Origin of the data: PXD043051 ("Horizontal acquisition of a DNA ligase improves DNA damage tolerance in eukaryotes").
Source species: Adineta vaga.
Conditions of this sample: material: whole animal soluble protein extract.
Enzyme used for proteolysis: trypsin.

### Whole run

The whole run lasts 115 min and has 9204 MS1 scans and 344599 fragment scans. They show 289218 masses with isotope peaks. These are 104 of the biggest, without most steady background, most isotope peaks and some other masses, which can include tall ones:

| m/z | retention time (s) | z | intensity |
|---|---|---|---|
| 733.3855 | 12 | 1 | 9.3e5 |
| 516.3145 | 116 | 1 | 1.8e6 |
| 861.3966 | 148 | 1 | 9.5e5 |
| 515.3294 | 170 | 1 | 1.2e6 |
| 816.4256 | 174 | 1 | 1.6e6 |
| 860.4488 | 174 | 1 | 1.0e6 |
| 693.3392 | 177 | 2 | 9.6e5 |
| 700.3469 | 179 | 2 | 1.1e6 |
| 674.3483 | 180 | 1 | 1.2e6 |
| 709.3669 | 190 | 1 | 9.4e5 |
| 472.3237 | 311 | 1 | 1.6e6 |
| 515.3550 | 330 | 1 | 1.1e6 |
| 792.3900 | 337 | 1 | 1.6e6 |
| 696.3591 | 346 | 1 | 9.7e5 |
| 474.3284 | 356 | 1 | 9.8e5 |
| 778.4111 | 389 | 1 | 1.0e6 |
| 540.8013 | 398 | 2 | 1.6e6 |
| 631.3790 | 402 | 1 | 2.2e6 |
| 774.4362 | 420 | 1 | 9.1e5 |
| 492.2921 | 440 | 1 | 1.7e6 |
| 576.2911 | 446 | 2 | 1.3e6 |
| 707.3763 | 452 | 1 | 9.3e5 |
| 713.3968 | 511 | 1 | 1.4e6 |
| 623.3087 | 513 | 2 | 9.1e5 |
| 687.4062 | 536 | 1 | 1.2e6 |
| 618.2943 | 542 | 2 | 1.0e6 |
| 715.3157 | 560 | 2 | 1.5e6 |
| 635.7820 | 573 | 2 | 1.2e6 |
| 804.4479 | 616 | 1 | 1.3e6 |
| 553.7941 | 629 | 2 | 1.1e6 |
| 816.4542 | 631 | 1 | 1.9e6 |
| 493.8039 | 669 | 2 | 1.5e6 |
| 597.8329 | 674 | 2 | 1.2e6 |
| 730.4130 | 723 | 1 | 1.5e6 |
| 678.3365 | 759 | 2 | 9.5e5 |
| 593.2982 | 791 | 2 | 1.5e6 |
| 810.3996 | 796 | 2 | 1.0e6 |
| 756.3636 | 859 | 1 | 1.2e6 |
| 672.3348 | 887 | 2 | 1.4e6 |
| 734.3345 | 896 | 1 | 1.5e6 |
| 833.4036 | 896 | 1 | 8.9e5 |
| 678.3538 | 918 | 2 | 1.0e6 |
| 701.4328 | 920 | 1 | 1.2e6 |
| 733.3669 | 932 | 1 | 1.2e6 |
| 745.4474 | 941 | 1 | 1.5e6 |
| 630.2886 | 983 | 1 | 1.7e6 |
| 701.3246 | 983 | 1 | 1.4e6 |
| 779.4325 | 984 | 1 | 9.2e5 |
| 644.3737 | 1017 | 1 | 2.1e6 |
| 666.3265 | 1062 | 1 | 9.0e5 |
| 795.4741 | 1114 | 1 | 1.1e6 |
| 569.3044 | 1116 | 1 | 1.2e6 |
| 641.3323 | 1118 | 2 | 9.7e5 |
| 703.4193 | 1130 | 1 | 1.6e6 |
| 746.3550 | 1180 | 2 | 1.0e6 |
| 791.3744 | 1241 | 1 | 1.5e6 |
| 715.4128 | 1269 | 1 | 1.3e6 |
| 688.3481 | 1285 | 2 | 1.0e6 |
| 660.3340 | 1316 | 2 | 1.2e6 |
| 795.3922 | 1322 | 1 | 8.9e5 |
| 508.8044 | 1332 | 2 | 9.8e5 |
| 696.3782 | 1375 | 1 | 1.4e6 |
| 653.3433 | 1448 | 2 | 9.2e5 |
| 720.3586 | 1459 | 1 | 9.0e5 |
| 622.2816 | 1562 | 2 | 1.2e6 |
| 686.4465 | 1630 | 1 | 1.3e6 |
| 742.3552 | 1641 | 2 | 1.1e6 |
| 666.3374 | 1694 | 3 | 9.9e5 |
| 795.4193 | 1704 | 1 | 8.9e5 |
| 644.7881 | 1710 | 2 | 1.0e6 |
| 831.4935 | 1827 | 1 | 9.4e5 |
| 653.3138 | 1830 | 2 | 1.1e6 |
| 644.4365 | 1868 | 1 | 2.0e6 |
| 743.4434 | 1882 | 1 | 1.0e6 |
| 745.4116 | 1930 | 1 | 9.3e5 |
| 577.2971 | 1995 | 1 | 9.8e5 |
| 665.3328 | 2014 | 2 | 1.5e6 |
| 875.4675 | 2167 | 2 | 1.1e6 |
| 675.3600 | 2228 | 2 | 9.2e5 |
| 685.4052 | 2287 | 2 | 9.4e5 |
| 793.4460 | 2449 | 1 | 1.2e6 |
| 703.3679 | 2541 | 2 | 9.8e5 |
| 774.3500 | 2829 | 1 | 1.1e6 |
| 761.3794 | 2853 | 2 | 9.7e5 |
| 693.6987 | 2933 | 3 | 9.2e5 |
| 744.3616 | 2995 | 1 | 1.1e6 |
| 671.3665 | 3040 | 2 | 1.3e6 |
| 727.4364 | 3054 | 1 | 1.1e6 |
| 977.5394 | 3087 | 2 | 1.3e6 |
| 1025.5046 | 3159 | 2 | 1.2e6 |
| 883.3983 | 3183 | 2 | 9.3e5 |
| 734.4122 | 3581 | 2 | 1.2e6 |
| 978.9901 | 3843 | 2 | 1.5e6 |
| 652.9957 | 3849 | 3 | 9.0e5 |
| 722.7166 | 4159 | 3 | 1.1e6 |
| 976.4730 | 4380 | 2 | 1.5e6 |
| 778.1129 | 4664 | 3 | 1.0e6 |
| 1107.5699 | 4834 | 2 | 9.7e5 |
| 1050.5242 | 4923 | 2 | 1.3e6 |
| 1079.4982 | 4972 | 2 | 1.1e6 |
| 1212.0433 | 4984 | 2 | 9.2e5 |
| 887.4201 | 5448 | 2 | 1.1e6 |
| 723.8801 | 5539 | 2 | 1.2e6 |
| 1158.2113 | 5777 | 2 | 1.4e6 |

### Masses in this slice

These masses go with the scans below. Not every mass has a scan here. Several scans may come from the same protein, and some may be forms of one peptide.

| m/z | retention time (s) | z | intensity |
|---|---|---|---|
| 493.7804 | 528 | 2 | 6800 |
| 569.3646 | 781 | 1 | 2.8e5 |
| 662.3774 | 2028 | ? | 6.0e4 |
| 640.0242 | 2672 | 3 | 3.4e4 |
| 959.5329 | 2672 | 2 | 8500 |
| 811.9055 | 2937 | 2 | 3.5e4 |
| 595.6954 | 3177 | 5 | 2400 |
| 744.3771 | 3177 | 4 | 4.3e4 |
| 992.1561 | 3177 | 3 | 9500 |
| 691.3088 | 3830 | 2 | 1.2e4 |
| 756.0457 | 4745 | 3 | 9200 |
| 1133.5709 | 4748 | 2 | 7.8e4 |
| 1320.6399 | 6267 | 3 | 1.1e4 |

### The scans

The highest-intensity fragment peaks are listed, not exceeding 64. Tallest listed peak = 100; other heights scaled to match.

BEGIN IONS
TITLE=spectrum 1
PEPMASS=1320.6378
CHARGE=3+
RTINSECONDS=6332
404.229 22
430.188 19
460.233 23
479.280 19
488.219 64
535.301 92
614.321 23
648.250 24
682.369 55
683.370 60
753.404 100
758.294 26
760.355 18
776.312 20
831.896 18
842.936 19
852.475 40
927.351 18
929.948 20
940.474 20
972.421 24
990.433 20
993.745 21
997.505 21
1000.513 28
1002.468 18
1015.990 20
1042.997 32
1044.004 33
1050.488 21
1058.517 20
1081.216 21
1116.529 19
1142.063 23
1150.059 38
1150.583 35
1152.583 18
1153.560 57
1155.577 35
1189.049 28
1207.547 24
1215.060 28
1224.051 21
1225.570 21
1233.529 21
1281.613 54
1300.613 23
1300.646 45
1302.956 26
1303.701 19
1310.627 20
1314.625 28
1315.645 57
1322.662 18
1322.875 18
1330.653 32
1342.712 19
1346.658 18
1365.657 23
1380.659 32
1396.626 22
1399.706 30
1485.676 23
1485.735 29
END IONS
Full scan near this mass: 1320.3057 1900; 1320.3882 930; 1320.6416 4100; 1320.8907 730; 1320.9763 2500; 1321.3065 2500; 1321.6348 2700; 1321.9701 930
Match: EMNLC[+57.0215]QTIQN[+0.9840]SLDITLGNDNTAIVFGEDVAFGGVFR
Confidence in the match: 60%
Not ruled out: EMNLC[+57.0215]QTIQ[+0.9840]NSLDITLGNDNTAIVFGEDVAFGGVFR, 15%
Localization is not certain.
Protein: 2-oxoisovalerate dehydrogenase subunit beta, mitochondrial (XAT740_LOCUS41270, A0A815VCB8, Adineta ricciae), if the peptide is right
Labelled peaks, assuming the first:
ion	m/z
y7	753.404
y5	535.301
b4	488.219
y11	1153.560
y6	682.369
y12	1300.646
y8	852.475
y22++	1150.059
y20++	1042.997
y13	1399.706
y28++	1485.735
p-H2O+++	1314.625
b6-H2O	758.294
b8-H2O	972.421
b5	648.250
y3-NH3	404.229
b10	1233.529
b6	776.312
b8	990.433
y16++	842.936

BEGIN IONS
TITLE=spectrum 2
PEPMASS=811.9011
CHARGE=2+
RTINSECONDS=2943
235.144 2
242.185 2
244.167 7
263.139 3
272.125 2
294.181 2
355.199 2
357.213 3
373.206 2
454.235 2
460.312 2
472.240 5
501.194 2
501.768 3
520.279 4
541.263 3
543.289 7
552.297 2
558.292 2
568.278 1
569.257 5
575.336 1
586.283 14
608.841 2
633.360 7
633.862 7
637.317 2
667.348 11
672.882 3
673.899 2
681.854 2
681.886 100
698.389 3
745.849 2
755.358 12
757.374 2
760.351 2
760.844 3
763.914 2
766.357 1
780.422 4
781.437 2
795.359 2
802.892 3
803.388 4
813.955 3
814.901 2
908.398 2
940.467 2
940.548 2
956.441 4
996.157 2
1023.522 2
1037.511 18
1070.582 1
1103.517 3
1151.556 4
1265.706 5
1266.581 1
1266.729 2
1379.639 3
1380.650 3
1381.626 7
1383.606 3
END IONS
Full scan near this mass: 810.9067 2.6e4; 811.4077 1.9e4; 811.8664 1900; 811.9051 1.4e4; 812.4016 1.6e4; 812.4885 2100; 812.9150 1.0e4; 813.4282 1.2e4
Match: IKDDNPC[+57.0215]IFFEPK
Confidence in the match: 99%
Not ruled out: -
Protein: 2-oxoisovalerate dehydrogenase subunit beta, mitochondrial (XAT740_LOCUS41270, A0A815VCB8, Adineta ricciae)
Labelled peaks:
ion	m/z
y8	1037.511
b5	586.283
y12++	755.358
y5	667.348
y2	244.167
y11	1381.626
b4	472.240
b5-NH3	569.257
y4	520.279
y9	1151.556
b8	956.441
y6	780.422
p-NH3++	803.388
b11 M+1	1380.650
p-H2O++	802.892
b11	1379.639
b9	1103.517
b3	357.213
y3-H2O	355.199
a5	558.292
b2	242.185
y7	940.467
y3	373.206
b4-H2O	454.235
b5-H2O	568.278
y10	1266.581

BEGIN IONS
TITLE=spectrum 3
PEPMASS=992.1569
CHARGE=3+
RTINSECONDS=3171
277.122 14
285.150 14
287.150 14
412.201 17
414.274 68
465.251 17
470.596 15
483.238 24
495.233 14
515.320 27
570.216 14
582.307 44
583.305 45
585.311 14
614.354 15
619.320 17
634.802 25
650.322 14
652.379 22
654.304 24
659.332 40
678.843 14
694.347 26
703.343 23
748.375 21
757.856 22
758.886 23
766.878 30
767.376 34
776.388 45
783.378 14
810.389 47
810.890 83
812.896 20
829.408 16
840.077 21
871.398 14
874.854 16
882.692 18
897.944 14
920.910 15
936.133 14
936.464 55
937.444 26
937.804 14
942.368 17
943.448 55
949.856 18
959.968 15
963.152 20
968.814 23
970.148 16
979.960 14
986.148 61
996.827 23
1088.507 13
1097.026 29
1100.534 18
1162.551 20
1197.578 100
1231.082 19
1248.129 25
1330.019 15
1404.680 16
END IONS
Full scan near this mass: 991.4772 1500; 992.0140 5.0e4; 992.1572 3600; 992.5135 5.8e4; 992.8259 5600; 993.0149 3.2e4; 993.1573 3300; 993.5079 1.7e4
Match: APWGAVGHGALYHSQSPEAQFMHTPGIK
Confidence in the match: 60%
Not ruled out: APWGAVGHGALYHSQSPEAQFMHTPGLK, 30%
These differ only by I and L, which have the same mass.
Protein: 2-oxoisovalerate dehydrogenase subunit beta, mitochondrial (XAT740_LOCUS41270, A0A815VCB8, Adineta ricciae)
Labelled peaks, assuming the first:
ion	m/z
b16++ M+1	810.890
y4	414.274
p-H2O+++	986.148
b16++	810.389
b8	776.388
b6	582.307
b13++	659.332
b15++ M+1	767.376
b15++	766.878
y5	515.320
b5	483.238
y6	652.379
b4	412.201
b14	1404.680
y15++	829.408
b13-H2O++	650.322
y26+++	936.133
y16++	897.944

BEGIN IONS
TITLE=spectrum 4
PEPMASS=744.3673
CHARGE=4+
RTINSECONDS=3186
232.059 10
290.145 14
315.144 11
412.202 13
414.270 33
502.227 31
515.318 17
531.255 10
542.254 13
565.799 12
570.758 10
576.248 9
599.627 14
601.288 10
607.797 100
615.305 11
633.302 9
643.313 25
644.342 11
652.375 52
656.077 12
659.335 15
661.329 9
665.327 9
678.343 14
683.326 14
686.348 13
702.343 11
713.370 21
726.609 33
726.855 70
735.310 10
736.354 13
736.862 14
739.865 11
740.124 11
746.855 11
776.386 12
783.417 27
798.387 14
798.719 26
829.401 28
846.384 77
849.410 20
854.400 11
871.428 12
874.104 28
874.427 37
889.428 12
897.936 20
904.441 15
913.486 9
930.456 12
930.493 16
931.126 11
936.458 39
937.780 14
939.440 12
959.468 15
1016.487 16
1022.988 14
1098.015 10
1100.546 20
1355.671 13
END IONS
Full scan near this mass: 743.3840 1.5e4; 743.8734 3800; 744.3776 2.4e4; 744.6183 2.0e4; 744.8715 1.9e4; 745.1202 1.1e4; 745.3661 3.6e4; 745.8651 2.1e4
Match: APWGAVGHGALYHSQSPEAQFMHTPGIK
Confidence in the match: 60%
Not ruled out: APWGAVGHGALYHSQSPEAQFMHTPGLK, 30%
These differ only by I and L, which have the same mass.
Protein: 2-oxoisovalerate dehydrogenase subunit beta, mitochondrial (XAT740_LOCUS41270, A0A815VCB8, Adineta ricciae)
Labelled peaks, assuming the first:
ion	m/z
y27++++ M+1	726.855
y6	652.375
y27++++	726.609
y4	414.270
y15++	829.401
y25+++	874.104
y7	783.417
y22+++ M+1	798.719
y16++	897.936
y5	515.318
y8	930.493
b13++	659.335
b10	904.441
y22+++	798.387
y12++	678.343
b20++	1022.988
b4	412.202
y12	1355.671
y16-NH3++	889.428
b8	776.386
p-NH3++++	740.124
internal WGA	315.144
b24+++	854.400
p-H2O++++	739.865
y26++++	702.343
Probably co-isolated: FGAPTGIC[+57.0215]ALPDDR (2+, m/z 745.36): y2 290.145, y4 502.227, b6 531.255, b7 644.342, y6 686.348, y7 846.384, y8 959.468, y9 1016.487

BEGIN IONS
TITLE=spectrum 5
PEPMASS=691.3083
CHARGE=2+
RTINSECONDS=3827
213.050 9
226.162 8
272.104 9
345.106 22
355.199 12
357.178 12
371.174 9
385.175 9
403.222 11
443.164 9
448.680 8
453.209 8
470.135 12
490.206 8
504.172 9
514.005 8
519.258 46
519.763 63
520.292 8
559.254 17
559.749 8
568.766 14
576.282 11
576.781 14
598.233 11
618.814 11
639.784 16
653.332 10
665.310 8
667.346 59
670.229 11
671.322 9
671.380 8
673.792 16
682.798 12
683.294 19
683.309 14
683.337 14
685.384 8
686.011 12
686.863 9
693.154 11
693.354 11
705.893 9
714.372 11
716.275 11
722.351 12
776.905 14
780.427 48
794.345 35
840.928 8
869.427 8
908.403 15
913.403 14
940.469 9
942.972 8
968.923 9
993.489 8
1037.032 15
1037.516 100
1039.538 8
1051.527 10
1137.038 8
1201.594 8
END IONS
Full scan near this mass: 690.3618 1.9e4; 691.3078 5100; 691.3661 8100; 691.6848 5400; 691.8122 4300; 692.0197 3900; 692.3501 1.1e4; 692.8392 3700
Against scan 2, the neutral mass is about 241.19 Da lighter. Shared peaks include scan 2's y5, y6, y7 and y8. Shifted by that mass: that scan's b5 to 345.106 (b3 here).
Match: DDNPC[+57.0215]IFFEPK
Confidence in the match: 99%
Not ruled out: -
Protein: 2-oxoisovalerate dehydrogenase subunit beta, mitochondrial (XAT740_LOCUS41270, A0A815VCB8, Adineta ricciae)
Labelled peaks:
ion	m/z
y8	1037.516
y5	667.346
y6	780.427
y8++	519.258
b3	345.106
p-NH3++ M+1	683.294
y9++ M+1	576.781
p-NH3++	682.798
y3-H2O	355.199
y9++	576.282
b2-H2O	213.050
y7	940.469
internal PC[+57.0215]I	371.174
internal PC[+57.0215]IFF	665.310

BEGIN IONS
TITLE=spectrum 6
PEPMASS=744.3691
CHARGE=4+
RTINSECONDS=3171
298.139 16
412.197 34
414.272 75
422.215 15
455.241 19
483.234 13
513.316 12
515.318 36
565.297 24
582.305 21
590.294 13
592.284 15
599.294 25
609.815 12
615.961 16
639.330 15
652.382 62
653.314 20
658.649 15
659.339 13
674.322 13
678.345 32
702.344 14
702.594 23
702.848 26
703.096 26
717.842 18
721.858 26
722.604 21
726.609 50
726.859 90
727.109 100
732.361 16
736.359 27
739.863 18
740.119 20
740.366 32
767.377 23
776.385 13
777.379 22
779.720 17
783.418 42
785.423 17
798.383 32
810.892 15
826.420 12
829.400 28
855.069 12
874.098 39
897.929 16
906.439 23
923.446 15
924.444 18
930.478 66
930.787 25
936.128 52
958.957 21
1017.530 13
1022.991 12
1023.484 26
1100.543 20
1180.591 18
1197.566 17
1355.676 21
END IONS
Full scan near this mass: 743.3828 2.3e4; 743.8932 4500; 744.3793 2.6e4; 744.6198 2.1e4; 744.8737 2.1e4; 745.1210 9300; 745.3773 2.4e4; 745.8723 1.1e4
Match: APWGAVGHGALYHSQSPEAQFMHTPGIK
Confidence in the match: 65%
Not ruled out: APWGAVGHGALYHSQSPEAQFMHTPGLK, 35%
These differ only by I and L, which have the same mass.
Protein: 2-oxoisovalerate dehydrogenase subunit beta, mitochondrial (XAT740_LOCUS41270, A0A815VCB8, Adineta ricciae)
Labelled peaks, assuming the first:
ion	m/z
y27++++ M+2	727.109
y27++++ M+1	726.859
y4	414.272
y8	930.478
y6	652.382
y26+++	936.128
y27++++	726.609
y7	783.418
y25+++	874.098
y5	515.318
b4	412.197
y22+++	798.383
p-NH3++++ M+1	740.366
y12++	678.345
y15++	829.400
y13++	721.858
b14++	702.848
b20++ M+1	1023.484
y10++	565.297
y26++++ M+1	702.594
y14-NH3++	777.379
b19++	958.957
b6	582.305
y12	1355.676
p-NH3++++	740.119
y17+++	653.314
a5	455.241
b12	1180.591
p-H2O++++	739.863
b18+++	615.961
y16++	897.929
internal PEA	298.139
b18++	923.446
b7	639.330
y26++++	702.344
b5	483.234
b13++	659.339
b8	776.385
b11	1017.530
b20++	1022.991

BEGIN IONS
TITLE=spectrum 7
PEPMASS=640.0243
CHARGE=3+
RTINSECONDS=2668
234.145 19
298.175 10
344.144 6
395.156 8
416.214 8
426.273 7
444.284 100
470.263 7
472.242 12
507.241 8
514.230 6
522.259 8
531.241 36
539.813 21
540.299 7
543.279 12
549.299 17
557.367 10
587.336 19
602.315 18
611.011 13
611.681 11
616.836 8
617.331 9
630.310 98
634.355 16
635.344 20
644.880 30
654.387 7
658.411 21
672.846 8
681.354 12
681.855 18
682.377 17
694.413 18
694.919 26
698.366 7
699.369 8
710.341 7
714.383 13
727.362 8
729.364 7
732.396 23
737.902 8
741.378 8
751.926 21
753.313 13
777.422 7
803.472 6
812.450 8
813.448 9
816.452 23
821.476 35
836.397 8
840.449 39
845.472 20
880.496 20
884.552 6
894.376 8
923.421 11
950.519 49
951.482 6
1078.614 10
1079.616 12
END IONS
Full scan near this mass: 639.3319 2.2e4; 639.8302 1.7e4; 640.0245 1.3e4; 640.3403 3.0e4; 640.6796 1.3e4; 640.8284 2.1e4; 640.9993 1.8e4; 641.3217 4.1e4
Match: SAKEDVPIKEYTIPLSK
Confidence in the match: 99%
Not ruled out: -
Protein: 2-oxoisovalerate dehydrogenase subunit beta, mitochondrial (XAT740_LOCUS41270, A0A815VCB8, Adineta ricciae)
Labelled peaks:
ion	m/z
y4	444.284
b6	630.310
y8	950.519
b8	840.449
b5	531.241
y7	821.476
y11++	644.880
y12++ M+1	694.919
internal PIKEYT	732.396
y14++	816.452
y13++	751.926
y6	658.411
y9++	539.813
y15++	880.496
y15+++	587.336
y2	234.145
a6	602.315
b12++ M+1	681.855
y12++	694.413
b10++	549.299
p-NH3+++	634.355
y16+++	611.011
b12++	681.354
internal KEDV	472.242
y9 M+1	1079.616
y9	1078.614
internal PLS	298.175
y5	557.367
b12-NH3++	672.846
internal EYTI	507.241
internal KEYT	522.259
b4	416.214
b7	727.362
a8	812.450
b13++	737.902
a7	699.369
b14-H2O++	777.422
y4-H2O	426.273
b7-NH3	710.341
internal EDV	344.144
y7-H2O	803.472

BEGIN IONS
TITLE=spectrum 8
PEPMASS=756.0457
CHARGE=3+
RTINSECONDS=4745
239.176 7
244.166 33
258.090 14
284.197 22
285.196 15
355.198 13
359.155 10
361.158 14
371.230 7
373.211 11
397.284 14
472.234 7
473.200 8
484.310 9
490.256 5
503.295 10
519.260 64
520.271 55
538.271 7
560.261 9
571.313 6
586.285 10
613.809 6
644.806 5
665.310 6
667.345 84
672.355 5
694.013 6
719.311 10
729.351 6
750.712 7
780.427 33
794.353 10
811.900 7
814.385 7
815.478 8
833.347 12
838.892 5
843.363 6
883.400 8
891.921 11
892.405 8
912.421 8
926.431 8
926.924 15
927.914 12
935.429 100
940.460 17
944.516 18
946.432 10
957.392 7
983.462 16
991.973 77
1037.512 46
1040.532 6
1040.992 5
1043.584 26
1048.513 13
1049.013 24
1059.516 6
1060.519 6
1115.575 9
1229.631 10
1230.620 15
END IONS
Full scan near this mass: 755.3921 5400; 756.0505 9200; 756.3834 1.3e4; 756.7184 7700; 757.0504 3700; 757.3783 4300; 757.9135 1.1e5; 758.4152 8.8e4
Compared with scan 2, this peptide measures about 643.33 Da heavier. Shared peaks include that scan's y2, y3, y4, y5, y6, y7 and y8. Moved by the same mass: scan 2's b4 to 1115.575 (b10 here), b5 to 1229.631 (b11 here).
Match: GLLISC[+57.0215]IKDDNPC[+57.0215]IFFEPK
Confidence in the match: 80%
Not ruled out: GLLLSC[+57.0215]IKDDNPC[+57.0215]IFFEPK, 20%
These differ only by I and L, which have the same mass.
Protein: 2-oxoisovalerate dehydrogenase subunit beta, mitochondrial (XAT740_LOCUS41270, A0A815VCB8, Adineta ricciae)
Labelled peaks, assuming the first:
ion	m/z
y15++	935.429
y5	667.345
y16++	991.973
y8++	519.260
y4	520.271
y8	1037.512
y2	244.166
y6	780.427
y17++ M+1	1049.013
b3	284.197
y7	940.460
y16-NH3++	983.462
y15-NH3++	926.924
b4	397.284
internal PC[+57.0215]	258.090
y3-H2O	355.198
y17++	1048.513
y14++	891.921
y3	373.211
b11	1229.631
internal KDD	359.155
internal PC[+57.0215]IFFE	794.353
b5	484.310
b10	1115.575
y14-NH3++	883.400
y15-H2O++	926.431
internal KDDN	473.200
y13++	811.900
b18++	1060.519
internal PC[+57.0215]IFF	665.310

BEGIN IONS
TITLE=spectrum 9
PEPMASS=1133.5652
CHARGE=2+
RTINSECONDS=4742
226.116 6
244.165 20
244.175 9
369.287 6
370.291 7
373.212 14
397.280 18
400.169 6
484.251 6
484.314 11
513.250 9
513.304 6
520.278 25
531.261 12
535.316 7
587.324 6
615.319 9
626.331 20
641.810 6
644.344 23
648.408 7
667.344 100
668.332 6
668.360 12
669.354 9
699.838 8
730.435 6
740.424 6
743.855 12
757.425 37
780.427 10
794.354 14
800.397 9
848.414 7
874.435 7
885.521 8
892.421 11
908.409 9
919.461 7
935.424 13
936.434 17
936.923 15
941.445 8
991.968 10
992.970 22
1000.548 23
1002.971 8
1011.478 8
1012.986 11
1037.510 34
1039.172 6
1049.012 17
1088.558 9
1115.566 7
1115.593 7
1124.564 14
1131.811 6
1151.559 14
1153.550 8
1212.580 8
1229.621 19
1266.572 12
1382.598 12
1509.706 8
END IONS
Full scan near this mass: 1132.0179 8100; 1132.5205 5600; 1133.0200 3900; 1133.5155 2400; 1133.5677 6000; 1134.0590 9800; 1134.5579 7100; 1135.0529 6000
Relative to scan 2, the neutral mass is about 643.33 Da heavier. The peaks in common include that scan's y2, y3, y4, y5, y6, y8, y9 and y10. Shifted by that mass: that scan's b2 to 885.521 (b8 here), b3 to 1000.548 (b9 here), b4 to 1115.566 (b10 here), b5 to 1229.621 (b11 here).
Match: GLLISC[+57.0215]IKDDNPC[+57.0215]IFFEPK
Confidence in the match: 80%
Not ruled out: GLLLSC[+57.0215]IKDDNPC[+57.0215]IFFEPK, 20%
These differ only by I and L, which have the same mass.
Protein: 2-oxoisovalerate dehydrogenase subunit beta, mitochondrial (XAT740_LOCUS41270, A0A815VCB8, Adineta ricciae)
Labelled peaks, assuming the first:
ion	m/z
y5	667.344
b7	757.425
y8	1037.510
y4	520.278
b6	644.344
b9	1000.548
y2	244.165
b6-H2O	626.331
b11	1229.621
b4	397.280
y9	1151.559
y3	373.212
internal PC[+57.0215]IFFE	794.354
p-H2O++	1124.564
y15++	935.424
b13++	743.855
y10	1266.572
b5	484.314
y16++	991.968
y6	780.427
b14++	800.397
b11++	615.319
b11-NH3	1212.580
b17-H2O++	1002.971
y12	1509.706
b8	885.521
b10	1115.566
a4	369.287

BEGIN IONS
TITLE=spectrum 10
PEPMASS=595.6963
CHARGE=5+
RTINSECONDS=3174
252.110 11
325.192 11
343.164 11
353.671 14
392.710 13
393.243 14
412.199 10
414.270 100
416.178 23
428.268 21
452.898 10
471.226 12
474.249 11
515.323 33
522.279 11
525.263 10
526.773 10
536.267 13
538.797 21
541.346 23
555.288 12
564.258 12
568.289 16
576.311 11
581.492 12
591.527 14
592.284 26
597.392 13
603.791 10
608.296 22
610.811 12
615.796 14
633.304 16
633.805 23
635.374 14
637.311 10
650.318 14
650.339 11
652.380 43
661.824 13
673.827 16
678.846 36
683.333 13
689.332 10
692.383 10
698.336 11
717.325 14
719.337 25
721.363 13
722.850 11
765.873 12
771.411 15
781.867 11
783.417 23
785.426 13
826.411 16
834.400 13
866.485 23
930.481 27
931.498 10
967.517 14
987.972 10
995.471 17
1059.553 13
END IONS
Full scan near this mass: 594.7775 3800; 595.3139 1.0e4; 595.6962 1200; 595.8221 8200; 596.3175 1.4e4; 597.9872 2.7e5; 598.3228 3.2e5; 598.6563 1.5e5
Match: APWGAVGHGALYHSQSPEAQFMHTPGIK
Confidence in the match: 40%
Not ruled out: APWGAVGHGALYHSQSPEAQFMHTPGLK, 20%
These differ only by I and L, which have the same mass.
Protein: 2-oxoisovalerate dehydrogenase subunit beta, mitochondrial (XAT740_LOCUS41270, A0A815VCB8, Adineta ricciae), if the peptide is right
Labelled peaks, assuming the first:
ion	m/z
y4	414.270
y6	652.380
y5	515.323
y8	930.481
p-NH3^5	592.284
internal FMH	416.178
y7	783.417
internal PWGAVG	568.289
b13-H2O++	650.318
internal GHG	252.110
b4	412.199

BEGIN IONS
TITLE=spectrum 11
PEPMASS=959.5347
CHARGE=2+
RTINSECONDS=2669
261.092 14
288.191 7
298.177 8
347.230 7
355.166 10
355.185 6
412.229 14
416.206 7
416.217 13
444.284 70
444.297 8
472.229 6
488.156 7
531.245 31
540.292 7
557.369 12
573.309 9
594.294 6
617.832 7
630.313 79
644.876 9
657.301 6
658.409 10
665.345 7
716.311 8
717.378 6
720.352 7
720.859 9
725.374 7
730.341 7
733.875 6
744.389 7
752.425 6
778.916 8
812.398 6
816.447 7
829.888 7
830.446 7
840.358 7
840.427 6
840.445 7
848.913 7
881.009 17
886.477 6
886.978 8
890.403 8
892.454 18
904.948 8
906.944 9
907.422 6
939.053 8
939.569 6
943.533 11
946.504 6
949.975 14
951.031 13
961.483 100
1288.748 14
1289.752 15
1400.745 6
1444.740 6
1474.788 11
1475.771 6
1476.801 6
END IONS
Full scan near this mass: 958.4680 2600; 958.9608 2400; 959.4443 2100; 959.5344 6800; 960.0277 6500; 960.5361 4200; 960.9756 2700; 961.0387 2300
The same neutral mass as scan 7, at another charge and at about the same time. Recurring here: scan 7's b5, b6, b8, y4, y5, y6, y11++ and y14++.
Match: SAKEDVPIKEYTIPLSK
Confidence in the match: 99%
Not ruled out: -
Protein: 2-oxoisovalerate dehydrogenase subunit beta, mitochondrial (XAT740_LOCUS41270, A0A815VCB8, Adineta ricciae)
Labelled peaks:
ion	m/z
b6	630.313
y4	444.284
b5	531.245
y11 M+1	1289.752
y11	1288.748
b4	416.217
p-NH3++	951.031
y5	557.369
b13	1474.788
y6	658.409
y11++	644.876
internal PLS	298.177
b16++ M+1	886.978
y3	347.230
y14++	816.447
b10-H2O++	540.292
b8	840.445
b16++	886.477

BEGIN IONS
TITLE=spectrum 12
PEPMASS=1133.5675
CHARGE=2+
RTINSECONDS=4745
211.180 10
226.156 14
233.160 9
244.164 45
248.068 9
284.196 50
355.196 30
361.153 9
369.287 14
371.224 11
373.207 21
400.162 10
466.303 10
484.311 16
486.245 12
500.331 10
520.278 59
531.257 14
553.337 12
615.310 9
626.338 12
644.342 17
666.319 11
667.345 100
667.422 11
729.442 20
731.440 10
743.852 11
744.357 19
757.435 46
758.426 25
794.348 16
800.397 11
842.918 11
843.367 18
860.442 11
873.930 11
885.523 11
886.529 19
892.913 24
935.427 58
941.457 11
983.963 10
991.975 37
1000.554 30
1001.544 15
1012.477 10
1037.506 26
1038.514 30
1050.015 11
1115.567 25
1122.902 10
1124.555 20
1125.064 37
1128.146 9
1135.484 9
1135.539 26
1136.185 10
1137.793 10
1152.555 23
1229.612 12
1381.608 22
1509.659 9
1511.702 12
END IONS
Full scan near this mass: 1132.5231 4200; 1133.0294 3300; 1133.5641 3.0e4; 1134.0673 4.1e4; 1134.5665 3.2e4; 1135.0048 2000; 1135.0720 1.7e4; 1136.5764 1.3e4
Against scan 2, this peptide measures about 643.33 Da heavier. The peaks in common include that scan's y2, y3, y4, y5, y8 and y11. Shifted by that mass: scan 2's b2 to 885.523 (b8 here), b3 to 1000.554 (b9 here), b4 to 1115.567 (b10 here), b5 to 1229.612 (b11 here).
Match: GLLISC[+57.0215]IKDDNPC[+57.0215]IFFEPK
Confidence in the match: 80%
Not ruled out: GLLLSC[+57.0215]IKDDNPC[+57.0215]IFFEPK, 20%
These differ only by I and L, which have the same mass.
Protein: 2-oxoisovalerate dehydrogenase subunit beta, mitochondrial (XAT740_LOCUS41270, A0A815VCB8, Adineta ricciae)
Labelled peaks, assuming the first:
ion	m/z
y5	667.345
y4	520.278
y15++	935.427
b3	284.196
b7	757.435
y2	244.164
y16++	991.975
p-NH3++	1125.064
b9	1000.554
y3-H2O	355.196
y8 M+1	1038.514
y8	1037.506
b10	1115.567
y11	1381.608
y3	373.207
p-H2O++	1124.555
b13++ M+1	744.357
b6	644.342
b5	484.311
internal PC[+57.0215]IFFE	794.348
y2-H2O	226.156
b6-H2O	626.338
b11	1229.612
b8	885.523
b13++	743.852
b14++	800.397
b15++	873.930
b5-H2O	466.303
internal SC[+57.0215]	248.068
b11++	615.310
internal ISC[+57.0215]	361.153

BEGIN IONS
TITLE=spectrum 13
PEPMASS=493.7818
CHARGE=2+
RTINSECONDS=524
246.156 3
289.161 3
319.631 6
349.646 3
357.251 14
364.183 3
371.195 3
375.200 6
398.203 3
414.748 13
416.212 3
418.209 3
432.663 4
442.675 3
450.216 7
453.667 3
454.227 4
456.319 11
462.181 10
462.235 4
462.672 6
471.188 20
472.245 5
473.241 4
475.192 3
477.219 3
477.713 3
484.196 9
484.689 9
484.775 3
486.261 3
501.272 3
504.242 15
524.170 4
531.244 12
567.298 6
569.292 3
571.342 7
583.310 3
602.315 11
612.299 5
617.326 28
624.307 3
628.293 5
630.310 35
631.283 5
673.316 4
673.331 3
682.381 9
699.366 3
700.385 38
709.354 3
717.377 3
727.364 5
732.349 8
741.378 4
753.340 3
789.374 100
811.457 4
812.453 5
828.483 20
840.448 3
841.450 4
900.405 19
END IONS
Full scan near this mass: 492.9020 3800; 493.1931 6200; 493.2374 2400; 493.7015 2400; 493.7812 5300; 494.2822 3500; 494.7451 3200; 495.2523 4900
Against scan 7, this peptide measures about 931.50 Da lighter. Shared peaks include that scan's b4, b5, b6, b7 and b8. Moved by the same mass, divided by the ion's charge: scan 7's y15++ to 414.748 (y7++ here).
Match: SAKEDVPIK
Confidence in the match: 99%
Not ruled out: -
Protein: 2-oxoisovalerate dehydrogenase subunit beta, mitochondrial (XAT740_LOCUS41270, A0A815VCB8, Adineta ricciae)
Labelled peaks:
ion	m/z
y6	700.385
b6	630.310
y7	828.483
y3	357.251
y7++	414.748
b5	531.244
y4	456.319
a6	602.315
y6-H2O	682.381
y5	571.342
b6-H2O	612.299
b7	727.364
a8	812.453
y7-NH3	811.457
b4	416.212
b8	840.448
b4-H2O	398.203
a7	699.366
p-H2O++	484.775
b7++	364.183
b7-H2O	709.354

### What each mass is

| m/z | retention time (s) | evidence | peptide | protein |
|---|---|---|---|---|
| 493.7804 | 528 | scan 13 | SAKEDVPIK | 2-oxoisovalerate dehydrogenase subunit beta, mitochondrial (A0A815VCB8) |
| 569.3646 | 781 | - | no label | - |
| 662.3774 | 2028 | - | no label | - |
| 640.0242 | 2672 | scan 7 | SAKEDVPIKEYTIPLSK | 2-oxoisovalerate dehydrogenase subunit beta, mitochondrial (A0A815VCB8) |
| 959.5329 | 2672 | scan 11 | SAKEDVPIKEYTIPLSK | 2-oxoisovalerate dehydrogenase subunit beta, mitochondrial (A0A815VCB8) |
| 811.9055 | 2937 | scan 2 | IKDDNPC[+57.0215]IFFEPK | 2-oxoisovalerate dehydrogenase subunit beta, mitochondrial (A0A815VCB8) |
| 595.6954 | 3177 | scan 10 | APWGAVGHGALYHSQSPEAQFMHTPGIK (only a guess) | 2-oxoisovalerate dehydrogenase subunit beta, mitochondrial (A0A815VCB8), if the peptide is right |
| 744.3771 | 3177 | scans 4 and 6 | APWGAVGHGALYHSQSPEAQFMHTPGIK (I or L uncertain) | 2-oxoisovalerate dehydrogenase subunit beta, mitochondrial (A0A815VCB8) |
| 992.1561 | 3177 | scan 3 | APWGAVGHGALYHSQSPEAQFMHTPGIK (I or L uncertain) | 2-oxoisovalerate dehydrogenase subunit beta, mitochondrial (A0A815VCB8) |
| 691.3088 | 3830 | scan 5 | DDNPC[+57.0215]IFFEPK | 2-oxoisovalerate dehydrogenase subunit beta, mitochondrial (A0A815VCB8) |
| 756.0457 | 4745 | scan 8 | GLLISC[+57.0215]IKDDNPC[+57.0215]IFFEPK (I or L uncertain) | 2-oxoisovalerate dehydrogenase subunit beta, mitochondrial (A0A815VCB8) |
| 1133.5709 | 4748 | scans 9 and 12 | GLLISC[+57.0215]IKDDNPC[+57.0215]IFFEPK (I or L uncertain) | 2-oxoisovalerate dehydrogenase subunit beta, mitochondrial (A0A815VCB8) |
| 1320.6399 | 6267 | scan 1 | EMNLC[+57.0215]QTIQN[+0.9840]SLDITLGNDNTAIVFGEDVAFGGVFR (uncertain) | 2-oxoisovalerate dehydrogenase subunit beta, mitochondrial (A0A815VCB8), if the peptide is right |

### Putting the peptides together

- Scans 2, 3, 4, 5, 6, 7, 8, 9, 11, 12 and 13: 6 peptides of 2-oxoisovalerate dehydrogenase subunit beta, mitochondrial (XAT740_LOCUS41270, A0A815VCB8, Adineta ricciae). These scans cover residues 657-684, 696-714 and 719-735 of its 865 residues. Scans 1 and 10 may belong here too.